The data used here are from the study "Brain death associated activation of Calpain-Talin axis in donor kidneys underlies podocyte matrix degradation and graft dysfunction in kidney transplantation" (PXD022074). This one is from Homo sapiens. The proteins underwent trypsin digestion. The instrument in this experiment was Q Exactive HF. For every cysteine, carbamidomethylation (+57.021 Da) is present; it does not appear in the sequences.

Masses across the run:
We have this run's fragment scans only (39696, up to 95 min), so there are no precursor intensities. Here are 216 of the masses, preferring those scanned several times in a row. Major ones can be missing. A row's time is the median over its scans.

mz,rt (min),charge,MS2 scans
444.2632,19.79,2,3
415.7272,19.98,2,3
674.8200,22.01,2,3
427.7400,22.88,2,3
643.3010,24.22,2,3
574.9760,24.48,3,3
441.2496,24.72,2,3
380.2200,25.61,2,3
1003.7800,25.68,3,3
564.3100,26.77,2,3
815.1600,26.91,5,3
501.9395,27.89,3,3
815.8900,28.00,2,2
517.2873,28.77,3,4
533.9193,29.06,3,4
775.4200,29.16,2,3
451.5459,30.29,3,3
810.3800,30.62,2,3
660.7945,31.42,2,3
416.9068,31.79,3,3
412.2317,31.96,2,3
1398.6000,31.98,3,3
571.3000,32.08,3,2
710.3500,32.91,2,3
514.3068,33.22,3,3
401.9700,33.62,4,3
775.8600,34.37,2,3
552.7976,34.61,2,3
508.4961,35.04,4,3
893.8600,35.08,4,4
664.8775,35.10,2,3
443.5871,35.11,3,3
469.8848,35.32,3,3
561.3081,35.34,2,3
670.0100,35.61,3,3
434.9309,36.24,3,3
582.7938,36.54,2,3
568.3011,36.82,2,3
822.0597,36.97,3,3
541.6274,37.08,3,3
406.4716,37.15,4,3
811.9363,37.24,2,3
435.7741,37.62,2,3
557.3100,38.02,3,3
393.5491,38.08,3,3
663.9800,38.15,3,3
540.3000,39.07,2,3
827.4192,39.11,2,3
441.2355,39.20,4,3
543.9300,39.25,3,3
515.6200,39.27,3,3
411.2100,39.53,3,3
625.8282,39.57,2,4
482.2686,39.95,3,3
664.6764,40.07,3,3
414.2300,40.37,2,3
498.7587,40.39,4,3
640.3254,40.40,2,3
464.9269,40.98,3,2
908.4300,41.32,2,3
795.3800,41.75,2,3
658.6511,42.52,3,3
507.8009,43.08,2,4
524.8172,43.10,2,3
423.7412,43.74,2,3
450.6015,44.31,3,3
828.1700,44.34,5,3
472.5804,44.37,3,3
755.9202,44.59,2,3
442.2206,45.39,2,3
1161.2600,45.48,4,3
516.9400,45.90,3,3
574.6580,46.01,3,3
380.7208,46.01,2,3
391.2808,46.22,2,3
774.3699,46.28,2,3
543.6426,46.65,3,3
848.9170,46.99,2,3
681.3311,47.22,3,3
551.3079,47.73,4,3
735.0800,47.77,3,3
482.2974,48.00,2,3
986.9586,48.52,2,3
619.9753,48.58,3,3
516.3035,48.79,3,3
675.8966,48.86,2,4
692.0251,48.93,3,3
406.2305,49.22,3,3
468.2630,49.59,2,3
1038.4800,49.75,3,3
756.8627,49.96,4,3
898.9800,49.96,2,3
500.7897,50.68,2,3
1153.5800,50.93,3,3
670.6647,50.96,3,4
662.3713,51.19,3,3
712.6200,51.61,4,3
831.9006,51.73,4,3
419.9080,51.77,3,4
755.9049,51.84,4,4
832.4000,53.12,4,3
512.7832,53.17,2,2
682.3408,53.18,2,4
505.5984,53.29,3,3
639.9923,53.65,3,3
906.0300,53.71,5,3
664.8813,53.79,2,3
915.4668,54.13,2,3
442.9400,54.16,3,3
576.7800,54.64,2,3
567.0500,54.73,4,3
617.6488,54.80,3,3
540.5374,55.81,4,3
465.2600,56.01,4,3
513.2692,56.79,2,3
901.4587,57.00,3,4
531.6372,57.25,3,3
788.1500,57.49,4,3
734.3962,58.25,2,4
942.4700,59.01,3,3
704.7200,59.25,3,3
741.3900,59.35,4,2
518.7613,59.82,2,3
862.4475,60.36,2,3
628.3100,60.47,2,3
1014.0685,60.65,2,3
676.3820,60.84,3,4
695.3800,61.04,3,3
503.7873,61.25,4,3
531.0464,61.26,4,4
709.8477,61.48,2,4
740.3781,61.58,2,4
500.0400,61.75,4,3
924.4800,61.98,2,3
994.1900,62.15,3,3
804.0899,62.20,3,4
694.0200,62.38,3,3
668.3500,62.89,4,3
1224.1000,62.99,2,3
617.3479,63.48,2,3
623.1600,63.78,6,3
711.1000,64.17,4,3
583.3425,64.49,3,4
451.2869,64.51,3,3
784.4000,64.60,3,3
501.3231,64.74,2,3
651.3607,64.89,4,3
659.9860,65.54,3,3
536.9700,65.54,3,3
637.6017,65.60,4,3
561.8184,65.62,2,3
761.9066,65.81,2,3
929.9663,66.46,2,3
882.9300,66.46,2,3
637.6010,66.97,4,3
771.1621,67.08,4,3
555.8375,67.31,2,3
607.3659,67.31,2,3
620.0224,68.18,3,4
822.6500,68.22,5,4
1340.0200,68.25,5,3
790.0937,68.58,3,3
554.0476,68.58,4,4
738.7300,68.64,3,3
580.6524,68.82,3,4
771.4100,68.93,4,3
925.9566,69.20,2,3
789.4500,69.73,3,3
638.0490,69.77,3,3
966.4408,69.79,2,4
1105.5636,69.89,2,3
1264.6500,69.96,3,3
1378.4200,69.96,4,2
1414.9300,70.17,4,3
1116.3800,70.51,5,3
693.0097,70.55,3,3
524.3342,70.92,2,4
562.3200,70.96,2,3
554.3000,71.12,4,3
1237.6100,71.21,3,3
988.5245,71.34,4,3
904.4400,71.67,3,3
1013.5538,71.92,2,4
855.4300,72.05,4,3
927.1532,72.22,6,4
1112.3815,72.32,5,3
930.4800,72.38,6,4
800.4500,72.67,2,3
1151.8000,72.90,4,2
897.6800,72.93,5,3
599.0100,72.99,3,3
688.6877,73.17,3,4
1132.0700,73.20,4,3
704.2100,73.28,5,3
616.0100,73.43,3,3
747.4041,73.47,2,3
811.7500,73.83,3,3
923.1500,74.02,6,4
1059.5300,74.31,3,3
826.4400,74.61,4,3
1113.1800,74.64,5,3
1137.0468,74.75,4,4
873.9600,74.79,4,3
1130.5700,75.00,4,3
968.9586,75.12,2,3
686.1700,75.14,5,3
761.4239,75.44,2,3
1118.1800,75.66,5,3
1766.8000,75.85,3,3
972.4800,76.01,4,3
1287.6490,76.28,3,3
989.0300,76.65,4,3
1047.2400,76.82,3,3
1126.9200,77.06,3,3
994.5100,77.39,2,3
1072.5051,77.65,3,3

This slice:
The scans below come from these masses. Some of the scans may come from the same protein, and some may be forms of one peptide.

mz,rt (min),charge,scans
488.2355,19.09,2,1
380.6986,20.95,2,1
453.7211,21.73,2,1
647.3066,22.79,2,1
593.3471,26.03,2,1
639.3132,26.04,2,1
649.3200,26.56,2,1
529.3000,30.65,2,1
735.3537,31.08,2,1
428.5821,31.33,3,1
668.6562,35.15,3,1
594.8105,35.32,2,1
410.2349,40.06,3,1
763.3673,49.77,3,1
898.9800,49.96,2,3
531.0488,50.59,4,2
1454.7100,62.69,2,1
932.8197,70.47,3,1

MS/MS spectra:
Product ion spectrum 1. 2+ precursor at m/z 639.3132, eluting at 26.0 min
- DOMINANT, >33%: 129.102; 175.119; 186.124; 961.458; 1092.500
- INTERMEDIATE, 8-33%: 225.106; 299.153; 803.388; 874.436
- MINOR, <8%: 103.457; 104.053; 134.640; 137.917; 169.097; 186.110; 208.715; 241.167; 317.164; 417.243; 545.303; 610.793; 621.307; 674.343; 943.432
Top candidate: GKMSAEEQLER
Est. probability: 99%
Protein: Pleckstrin homology domain-containing family A member 7 (PLEKHA7, Q6IQ23)
Fragment matches:
- y1, 175.119
- y3, 417.243
- y4, 545.303
- y5, 674.343
- y6, 803.388
- y7, 874.436
- y8, 961.458
- y9, 1092.500
- y10++, 610.793
- b2, 186.124
- b3, 317.164
- y8-H2O, 943.432
- b2-NH3, 169.097
- b3-H2O, 299.153
- immonium M, 104.053

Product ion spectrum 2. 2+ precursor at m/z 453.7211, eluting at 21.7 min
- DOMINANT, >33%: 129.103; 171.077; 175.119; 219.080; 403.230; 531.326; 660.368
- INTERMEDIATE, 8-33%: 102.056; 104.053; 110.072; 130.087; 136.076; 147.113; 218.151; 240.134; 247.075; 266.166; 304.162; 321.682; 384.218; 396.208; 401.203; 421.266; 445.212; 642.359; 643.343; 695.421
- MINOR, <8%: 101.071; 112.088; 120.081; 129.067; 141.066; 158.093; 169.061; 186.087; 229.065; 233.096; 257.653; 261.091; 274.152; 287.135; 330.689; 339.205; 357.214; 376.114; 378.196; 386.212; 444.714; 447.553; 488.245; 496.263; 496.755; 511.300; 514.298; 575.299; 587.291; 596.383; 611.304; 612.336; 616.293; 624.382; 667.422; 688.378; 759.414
Top candidate: DMEKVER
Est. probability: 99%
Protein: Pleckstrin homology domain-containing family A member 7 (PLEKHA7, Q6IQ23)
Fragment matches:
- y1, 175.119
- y2, 304.162
- y3, 403.230
- y4, 531.326
- y4++, 266.166
- y5, 660.368
- y5++, 330.689
- y6++, 396.208
- b2, 247.075
- b3, 376.114
- y1-NH3, 158.093
- y2-NH3, 287.135
- y4-NH3, 514.298
- y4-NH3++, 257.653
- y5-H2O, 642.359
- y5-NH3, 643.343
- y5-H2O++, 321.682
- b2-H2O, 229.065
- a2, 219.080
- precursor-H2O++, 444.714
- precursor-NH3++, 445.212
- int. ME-CO, 233.096
- int. ME, 261.091
- int. EKV-H2O, 339.205
- int. EKV, 357.214
- immonium E, 102.056
- immonium M, 104.053
- immonium R-NH3, 112.088

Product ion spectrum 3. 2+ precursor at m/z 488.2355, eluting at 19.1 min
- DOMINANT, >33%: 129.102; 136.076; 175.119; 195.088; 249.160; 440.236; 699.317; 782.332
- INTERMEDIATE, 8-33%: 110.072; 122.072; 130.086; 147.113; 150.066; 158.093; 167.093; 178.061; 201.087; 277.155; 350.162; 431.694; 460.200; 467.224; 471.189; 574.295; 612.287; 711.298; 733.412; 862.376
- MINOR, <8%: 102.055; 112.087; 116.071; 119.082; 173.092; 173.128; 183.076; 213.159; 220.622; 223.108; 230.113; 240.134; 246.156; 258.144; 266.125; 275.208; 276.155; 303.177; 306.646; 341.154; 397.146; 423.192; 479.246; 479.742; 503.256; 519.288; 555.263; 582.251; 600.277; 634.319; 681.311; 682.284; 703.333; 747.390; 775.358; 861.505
Top candidate: LYSGDHQR
Est. probability: 99%
Protein: Pleckstrin homology domain-containing family A member 7 (PLEKHA7, Q6IQ23)
Fragment matches:
- y1, 175.119
- y2, 303.177
- y3, 440.236
- y4, 555.263
- y5, 612.287
- y5++, 306.646
- y6, 699.317
- y6++, 350.162
- y7, 862.376
- y7++, 431.694
- b2, 277.155
- y1-NH3, 158.093
- y6-H2O, 681.311
- y6-NH3, 682.284
- y6-H2O++, 341.154
- a2, 249.160
- int. SGDH, 397.146
- immonium H, 110.072
- immonium R-NH3, 112.087
- immonium Y, 136.076
Looks chimeric with: GHAEDYER (2+, m/z 488.71): b2 195.088, b3 266.125, y3 467.224, y4 582.251, y5 711.298, y6 782.332

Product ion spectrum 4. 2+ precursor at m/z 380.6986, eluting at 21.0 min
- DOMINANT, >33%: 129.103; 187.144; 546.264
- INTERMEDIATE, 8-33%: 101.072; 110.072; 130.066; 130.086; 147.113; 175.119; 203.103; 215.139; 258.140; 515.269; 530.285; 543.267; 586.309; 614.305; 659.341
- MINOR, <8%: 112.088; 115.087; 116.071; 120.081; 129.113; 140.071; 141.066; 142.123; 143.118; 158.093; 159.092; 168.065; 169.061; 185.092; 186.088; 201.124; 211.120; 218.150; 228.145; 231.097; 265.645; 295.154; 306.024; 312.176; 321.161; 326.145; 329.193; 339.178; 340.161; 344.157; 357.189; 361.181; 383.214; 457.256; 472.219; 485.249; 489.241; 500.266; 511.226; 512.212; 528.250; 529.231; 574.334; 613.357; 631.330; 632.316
Top candidate: TLGQGER
Est. probability: 90%
Protein: Pleckstrin homology domain-containing family A member 7 (PLEKHA7, Q6IQ23)
Fragment matches:
- y1, 175.119
- y3, 361.181
- y4, 489.241
- y5, 546.264
- y6, 659.341
- b2, 215.139
- y1-NH3, 158.093
- y3-NH3, 344.157
- y4-NH3, 472.219
- y5-H2O, 528.250
- y5-NH3, 529.231
- a2, 187.144
- int. GQ, 186.088
- immonium Q, 101.072
- immonium R-NH3, 112.088
- immonium R, 129.113

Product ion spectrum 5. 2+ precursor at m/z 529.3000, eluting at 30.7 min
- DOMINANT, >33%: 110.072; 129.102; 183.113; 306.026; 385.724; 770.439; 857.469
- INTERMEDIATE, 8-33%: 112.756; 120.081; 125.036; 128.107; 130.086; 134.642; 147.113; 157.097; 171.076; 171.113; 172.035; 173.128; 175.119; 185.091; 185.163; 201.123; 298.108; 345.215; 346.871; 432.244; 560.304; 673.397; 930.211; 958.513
Top candidate: VTSPLQSPTK
Est. probability: 99%
Protein: Pleckstrin homology domain-containing family A member 7 (PLEKHA7, Q6IQ23)
Fragment matches:
- y1, 147.113
- y3, 345.215
- y4, 432.244
- y5, 560.304
- y6, 673.397
- y7, 770.439
- y7++, 385.724
- y8, 857.469
- y9, 958.513
- b2, 201.123
- y1-H2O, 129.102
- y1-NH3, 130.086
- b2-H2O, 183.113
- a2, 173.128
- int. SP-CO, 157.097
- int. SP, 185.091

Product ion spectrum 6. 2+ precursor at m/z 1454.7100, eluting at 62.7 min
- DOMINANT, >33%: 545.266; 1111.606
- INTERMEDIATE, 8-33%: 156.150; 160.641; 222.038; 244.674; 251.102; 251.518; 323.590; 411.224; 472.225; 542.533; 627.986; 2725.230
Top candidate: SYVSEPELATLSGDM[Oxidation]AQPSLGLVGPESR isolated at M+2
Est. probability: 50%
Alternatives: SYVSEP[Oxidation]ELATLSGDMAQPSLGLVGPESR isolated at M+2 5%
Protein: Pleckstrin homology domain-containing family A member 7 (PLEKHA7, Q6IQ23), if the peptide is right
Fragment matches under the best match:
- y5, 545.266
- y11, 1111.606
- b2, 251.102
- int. PELA, 411.224

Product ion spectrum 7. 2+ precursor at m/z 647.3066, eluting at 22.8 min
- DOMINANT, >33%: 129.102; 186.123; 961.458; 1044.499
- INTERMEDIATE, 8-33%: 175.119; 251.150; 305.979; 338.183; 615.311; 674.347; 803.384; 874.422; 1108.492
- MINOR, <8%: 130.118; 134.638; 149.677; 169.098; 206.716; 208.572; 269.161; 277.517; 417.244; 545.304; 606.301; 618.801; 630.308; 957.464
Against scan 1, the neutral mass is about 15.99 Da heavier. The peaks in common include scan 1's b2, y1, y3, y4, y5, y6, y7 and y8. Shifted by that mass, divided by the ion's charge: scan 1's y9 to 1108.492, y10++ to 618.801.
Top candidate: GKM[Oxidation]SAEEQLER
Est. probability: 99%
Protein: Pleckstrin homology domain-containing family A member 7 (PLEKHA7, Q6IQ23)
Fragment matches:
- y1, 175.119
- y3, 417.244
- y4, 545.304
- y5, 674.347
- y6, 803.384
- y7, 874.422
- y8, 961.458
- y9, 1108.492
- y10++, 618.801
- b2, 186.123
- y9-CH4SO, 1044.499
- b2-NH3, 169.098
- b3-CH4SO, 269.161
- precursor-CH4SO++, 615.311

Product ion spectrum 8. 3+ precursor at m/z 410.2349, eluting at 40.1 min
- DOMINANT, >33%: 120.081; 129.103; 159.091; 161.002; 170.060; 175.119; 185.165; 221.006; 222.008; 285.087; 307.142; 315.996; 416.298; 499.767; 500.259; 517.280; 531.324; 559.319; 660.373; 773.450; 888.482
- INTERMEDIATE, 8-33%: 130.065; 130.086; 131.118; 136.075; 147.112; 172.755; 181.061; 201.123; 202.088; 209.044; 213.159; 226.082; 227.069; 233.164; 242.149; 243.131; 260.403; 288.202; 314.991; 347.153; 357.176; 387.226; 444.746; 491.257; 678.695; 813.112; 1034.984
Top candidate: VLQDLEDKIR
Est. probability: 99%
Protein: Pleckstrin homology domain-containing family A member 7 (PLEKHA7, Q6IQ23)
Fragment matches:
- y1, 175.119
- y2, 288.202
- y3, 416.298
- y4, 531.324
- y5, 660.373
- y6, 773.450
- y6++, 387.226
- y7, 888.482
- y7++, 444.746
- b2, 213.159
- y8-H2O++, 499.767
- y8-NH3++, 500.259
- a2, 185.165
- int. LQ, 242.149
- int. LE, 243.131
- int. LQD, 357.176

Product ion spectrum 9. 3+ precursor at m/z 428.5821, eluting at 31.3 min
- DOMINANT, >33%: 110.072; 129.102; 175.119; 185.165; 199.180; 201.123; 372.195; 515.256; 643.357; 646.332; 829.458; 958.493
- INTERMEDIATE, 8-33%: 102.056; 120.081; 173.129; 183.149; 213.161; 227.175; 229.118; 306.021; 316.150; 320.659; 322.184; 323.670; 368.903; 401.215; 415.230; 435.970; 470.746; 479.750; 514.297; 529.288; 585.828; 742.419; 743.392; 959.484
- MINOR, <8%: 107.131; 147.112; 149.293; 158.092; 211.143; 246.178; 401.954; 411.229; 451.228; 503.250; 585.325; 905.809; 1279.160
Top candidate: ILVESVKNPER
Est. probability: 99%
Protein: Pleckstrin homology domain-containing family A member 7 (PLEKHA7, Q6IQ23)
Fragment matches:
- y1, 175.119
- y3, 401.215
- y4, 515.256
- y5, 643.357
- y5++, 322.184
- y6, 742.419
- y7, 829.458
- y7++, 415.230
- y8, 958.493
- y8++, 479.750
- y9++, 529.288
- y10++, 585.828
- b2, 227.175
- y1-NH3, 158.092
- y8-H2O++, 470.746
- a2, 199.180
- int. LV-CO, 185.165
- int. VE-CO, 201.123
- int. LV, 213.161
- int. VE, 229.118
- int. VES, 316.150
- immonium E, 102.056

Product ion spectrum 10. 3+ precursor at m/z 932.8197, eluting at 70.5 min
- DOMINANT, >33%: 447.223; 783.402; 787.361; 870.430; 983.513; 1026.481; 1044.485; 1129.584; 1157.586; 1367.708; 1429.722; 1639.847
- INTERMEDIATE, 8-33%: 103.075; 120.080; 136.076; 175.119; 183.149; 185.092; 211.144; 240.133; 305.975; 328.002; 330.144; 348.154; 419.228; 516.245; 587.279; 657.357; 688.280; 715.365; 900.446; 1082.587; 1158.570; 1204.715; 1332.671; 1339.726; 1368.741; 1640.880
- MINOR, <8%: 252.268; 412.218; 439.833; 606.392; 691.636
Top candidate: DSREEAVLGSIPLPSYVISPVAPEDR
Est. probability: 99%
Protein: Pleckstrin homology domain-containing family A member 7 (PLEKHA7, Q6IQ23)
Fragment matches:
- y1, 175.119
- y4, 516.245
- y5, 587.279
- y7, 783.402
- y8, 870.430
- y9, 983.513
- y10, 1082.587
- y12, 1332.671
- y13, 1429.722
- y13++, 715.365
- y15, 1639.847
- b6, 688.280
- b7, 787.361
- b8, 900.446
- b10, 1044.485
- b11, 1157.586
- b13, 1367.708
- b10-H2O, 1026.481
- a11, 1129.584
- a13, 1339.726
- int. IP-CO, 183.149
- int. PS, 185.092
- int. IP, 211.144
- int. PSY-H2O, 330.144
- int. PSY, 348.154
- int. PSYV, 447.223
- int. PLPSYV, 657.357
- immonium Y, 136.076

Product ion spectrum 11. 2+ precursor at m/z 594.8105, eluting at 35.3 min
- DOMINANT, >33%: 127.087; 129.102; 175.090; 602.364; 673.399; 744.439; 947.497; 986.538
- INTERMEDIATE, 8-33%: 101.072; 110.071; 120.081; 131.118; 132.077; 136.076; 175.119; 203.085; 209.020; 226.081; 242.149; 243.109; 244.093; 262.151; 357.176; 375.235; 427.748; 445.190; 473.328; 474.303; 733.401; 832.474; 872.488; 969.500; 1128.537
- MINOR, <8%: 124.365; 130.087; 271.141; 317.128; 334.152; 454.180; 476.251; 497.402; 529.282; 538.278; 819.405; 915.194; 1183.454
Top candidate: AMNQAAQVLSR
Est. probability: 99%
Protein: Pleckstrin homology domain-containing family A member 7 (PLEKHA7, Q6IQ23)
Fragment matches:
- y1, 175.119
- y2, 262.151
- y3, 375.235
- y4, 474.303
- y5, 602.364
- y6, 673.399
- y7, 744.439
- y8, 872.488
- y9, 986.538
- b2, 203.085
- b3, 317.128
- b4, 445.190
- y8-H2O++, 427.748
- a2, 175.090
- int. NQ, 243.109
- int. QAA, 271.141
- immonium Q, 101.072

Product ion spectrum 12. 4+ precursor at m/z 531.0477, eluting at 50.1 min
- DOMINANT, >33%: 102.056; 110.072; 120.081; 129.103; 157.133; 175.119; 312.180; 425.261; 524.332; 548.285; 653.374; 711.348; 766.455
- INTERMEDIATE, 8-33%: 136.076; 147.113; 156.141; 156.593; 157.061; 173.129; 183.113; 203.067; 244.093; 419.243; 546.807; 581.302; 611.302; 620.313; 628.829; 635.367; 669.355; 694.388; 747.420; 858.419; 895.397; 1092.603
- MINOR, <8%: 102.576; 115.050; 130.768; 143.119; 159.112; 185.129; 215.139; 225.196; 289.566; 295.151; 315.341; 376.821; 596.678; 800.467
Top candidate: ALKENKDQLESVLEVLHR
Est. probability: 90%
Protein: Pleckstrin homology domain-containing family A member 7 (PLEKHA7, Q6IQ23)
Fragment matches:
- y1, 175.119
- y2, 312.180
- y2++, 156.593
- y3, 425.261
- y4, 524.332
- y5, 653.374
- y6, 766.455
- b2, 185.129
- b11++, 628.829
- y2-NH3, 295.151
- y5-H2O, 635.367
- b11-NH3++, 620.313
- b12-H2O++, 669.355
- a2, 157.133
- int. EN, 244.093
- immonium E, 102.056
- immonium H, 110.072

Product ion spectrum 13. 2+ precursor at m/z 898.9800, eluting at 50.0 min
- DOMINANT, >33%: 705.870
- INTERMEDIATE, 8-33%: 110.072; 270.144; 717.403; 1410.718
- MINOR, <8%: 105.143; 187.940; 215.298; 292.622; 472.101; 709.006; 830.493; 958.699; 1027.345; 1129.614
Top candidate: SISVPPSPSDIPPPGPPR
Est. probability: 60%
Protein: Pleckstrin homology domain-containing family A member 7 (PLEKHA7, Q6IQ23), if the peptide is right
Fragment matches:
- y7, 717.403
- y8, 830.493
- y11, 1129.614
- y14, 1410.718
- y14++, 705.870
- b3-H2O, 270.144

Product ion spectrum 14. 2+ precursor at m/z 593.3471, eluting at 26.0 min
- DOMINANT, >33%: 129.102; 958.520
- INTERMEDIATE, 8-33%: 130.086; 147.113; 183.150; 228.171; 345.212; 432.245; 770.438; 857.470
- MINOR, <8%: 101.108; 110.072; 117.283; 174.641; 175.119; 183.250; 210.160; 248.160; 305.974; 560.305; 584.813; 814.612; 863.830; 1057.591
Relative to scan 5, the neutral mass is about 128.09 Da heavier. Recurring here: that scan's y1, y3, y4, y5, y7, y8 and y9.
Top candidate: KVTSPLQSPTK
Est. probability: 99%
Protein: Pleckstrin homology domain-containing family A member 7 (PLEKHA7, Q6IQ23)
Fragment matches:
- y1, 147.113
- y2, 248.160
- y3, 345.212
- y4, 432.245
- y5, 560.305
- y7, 770.438
- y8, 857.470
- y9, 958.520
- y10, 1057.591
- b2, 228.171
- y1-H2O, 129.102
- y1-NH3, 130.086
- b2-H2O, 210.160
- a1, 101.108

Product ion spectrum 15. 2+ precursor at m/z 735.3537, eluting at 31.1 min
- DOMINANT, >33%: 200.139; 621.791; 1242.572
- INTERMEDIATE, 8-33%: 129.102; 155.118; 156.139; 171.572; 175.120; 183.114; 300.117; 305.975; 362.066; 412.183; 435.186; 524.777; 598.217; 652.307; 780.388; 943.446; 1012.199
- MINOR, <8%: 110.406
Top candidate: NLPSDYKYAQDR
Est. probability: 90%
Protein: Pleckstrin homology domain-containing family A member 7 (PLEKHA7, Q6IQ23)
Fragment matches:
- y1, 175.120
- y5, 652.307
- y6, 780.388
- y7, 943.446
- y10, 1242.572
- y10++, 621.791
- a2, 200.139
- int. PSD, 300.117

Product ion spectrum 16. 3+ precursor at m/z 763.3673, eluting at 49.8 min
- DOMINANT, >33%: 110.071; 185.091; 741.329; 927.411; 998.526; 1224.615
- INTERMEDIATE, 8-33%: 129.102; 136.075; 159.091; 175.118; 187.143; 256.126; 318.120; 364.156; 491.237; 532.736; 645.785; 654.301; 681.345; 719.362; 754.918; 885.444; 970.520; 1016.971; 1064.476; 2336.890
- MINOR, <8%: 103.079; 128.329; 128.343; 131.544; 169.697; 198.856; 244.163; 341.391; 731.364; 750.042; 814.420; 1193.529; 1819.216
Top candidate: [Acetyl]-AAATVGRDTLPEHWSYGVCR
Est. probability: 99%
Protein: Pleckstrin homology domain-containing family A member 7 (PLEKHA7, Q6IQ23)
Fragment matches:
- y1, 175.118
- y4, 491.237
- y5, 654.301
- y6, 741.329
- y7, 927.411
- y8, 1064.476
- y8++, 532.736
- y9, 1193.529
- y10++, 645.785
- y17++, 1016.971
- b2, 185.091
- b3, 256.126
- b9, 885.444
- b10, 998.526
- b12, 1224.615
- b13++, 681.345
- y2-NH3, 318.120
- immonium H, 110.071
- immonium Y, 136.075
- immonium W, 159.091

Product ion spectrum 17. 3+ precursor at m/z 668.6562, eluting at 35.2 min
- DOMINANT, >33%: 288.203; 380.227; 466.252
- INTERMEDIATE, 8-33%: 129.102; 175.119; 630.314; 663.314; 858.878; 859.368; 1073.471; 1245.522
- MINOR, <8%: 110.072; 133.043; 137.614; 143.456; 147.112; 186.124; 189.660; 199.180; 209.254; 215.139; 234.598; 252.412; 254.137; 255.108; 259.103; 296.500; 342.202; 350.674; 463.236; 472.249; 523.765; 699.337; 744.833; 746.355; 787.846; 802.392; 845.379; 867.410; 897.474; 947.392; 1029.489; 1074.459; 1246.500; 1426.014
Top candidate: DRELGQCVN[Deamidated]GDSRVELR
Est. probability: 99%
Protein: Pleckstrin homology domain-containing family A member 7 (PLEKHA7, Q6IQ23)
Fragment matches:
- y1, 175.119
- y2, 288.203
- y6++, 380.227
- y8++, 466.252
- y9++, 523.765
- y14++, 802.392
- y16+++, 630.314
- b6, 699.337
- b7, 859.368
- b9, 1073.471
- b11, 1245.522
- b13++, 744.833
- b15++, 858.878
- y9-NH3, 1029.489
- b2-NH3, 255.108
- int. VEL, 342.202
- int. SRVE, 472.249
- immonium C(cam), 133.043

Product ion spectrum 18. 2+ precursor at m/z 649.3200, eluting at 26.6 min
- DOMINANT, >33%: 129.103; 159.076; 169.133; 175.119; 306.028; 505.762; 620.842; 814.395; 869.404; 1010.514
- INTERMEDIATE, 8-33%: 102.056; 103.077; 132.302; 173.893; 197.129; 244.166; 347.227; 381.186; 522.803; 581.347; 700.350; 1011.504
Top candidate: TGEPVNSGHMIR
Est. probability: 90%
Protein: Pleckstrin homology domain-containing family A member 7 (PLEKHA7, Q6IQ23)
Fragment matches:
- y1, 175.119
- y6, 700.350
- y7, 814.395
- y9, 1010.514
- y9++, 505.762
- b2, 159.076
- int. PV-CO, 169.133
- int. PV, 197.129
- immonium E, 102.056

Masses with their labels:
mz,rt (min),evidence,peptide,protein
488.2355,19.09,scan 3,LYSGDHQR,PLEKHA7
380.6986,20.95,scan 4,TLGQGER,PLEKHA7
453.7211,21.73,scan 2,DMEKVER,PLEKHA7
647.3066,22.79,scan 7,GKM[Oxidation]SAEEQLER,PLEKHA7
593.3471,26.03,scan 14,KVTSPLQSPTK,PLEKHA7
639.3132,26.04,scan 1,GKMSAEEQLER,PLEKHA7
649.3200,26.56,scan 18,TGEPVNSGHMIR,PLEKHA7
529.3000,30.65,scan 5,VTSPLQSPTK,PLEKHA7
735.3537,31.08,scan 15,NLPSDYKYAQDR,PLEKHA7
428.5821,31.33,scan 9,ILVESVKNPER,PLEKHA7
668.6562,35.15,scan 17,DRELGQCVN[Deamidated]GDSRVELR,PLEKHA7
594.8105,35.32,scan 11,AMNQAAQVLSR,PLEKHA7
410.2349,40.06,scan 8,VLQDLEDKIR,PLEKHA7
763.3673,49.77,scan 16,[Acetyl]-AAATVGRDTLPEHWSYGVCR,PLEKHA7
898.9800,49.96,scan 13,SISVPPSPSDIPPPGPPR (uncertain),"PLEKHA7, if the peptide is right"
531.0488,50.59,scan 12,ALKENKDQLESVLEVLHR,PLEKHA7
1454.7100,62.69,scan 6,SYVSEPELATLSGDM[Oxidation]AQPSLGLVGPESR isolated at M+2 (uncertain),"PLEKHA7, if the peptide is right"
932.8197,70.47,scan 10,DSREEAVLGSIPLPSYVISPVAPEDR,PLEKHA7

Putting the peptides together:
- Scans 1, 2, 3, 4, 5, 7, 8, 9, 10, 11, 12, 14, 15, 16, 17 and 18: 15 peptides of Pleckstrin homology domain-containing family A member 7 (PLEKHA7, Q6IQ23). These scans cover residues 2-21, 42-53, 199-224, 276-286, 292-298, 490-501, 704-731, 831-841, 900-910, 966-982, 1061-1079 and 1094-1100 of its 1121 residues. Scans 6 and 13 may belong here too.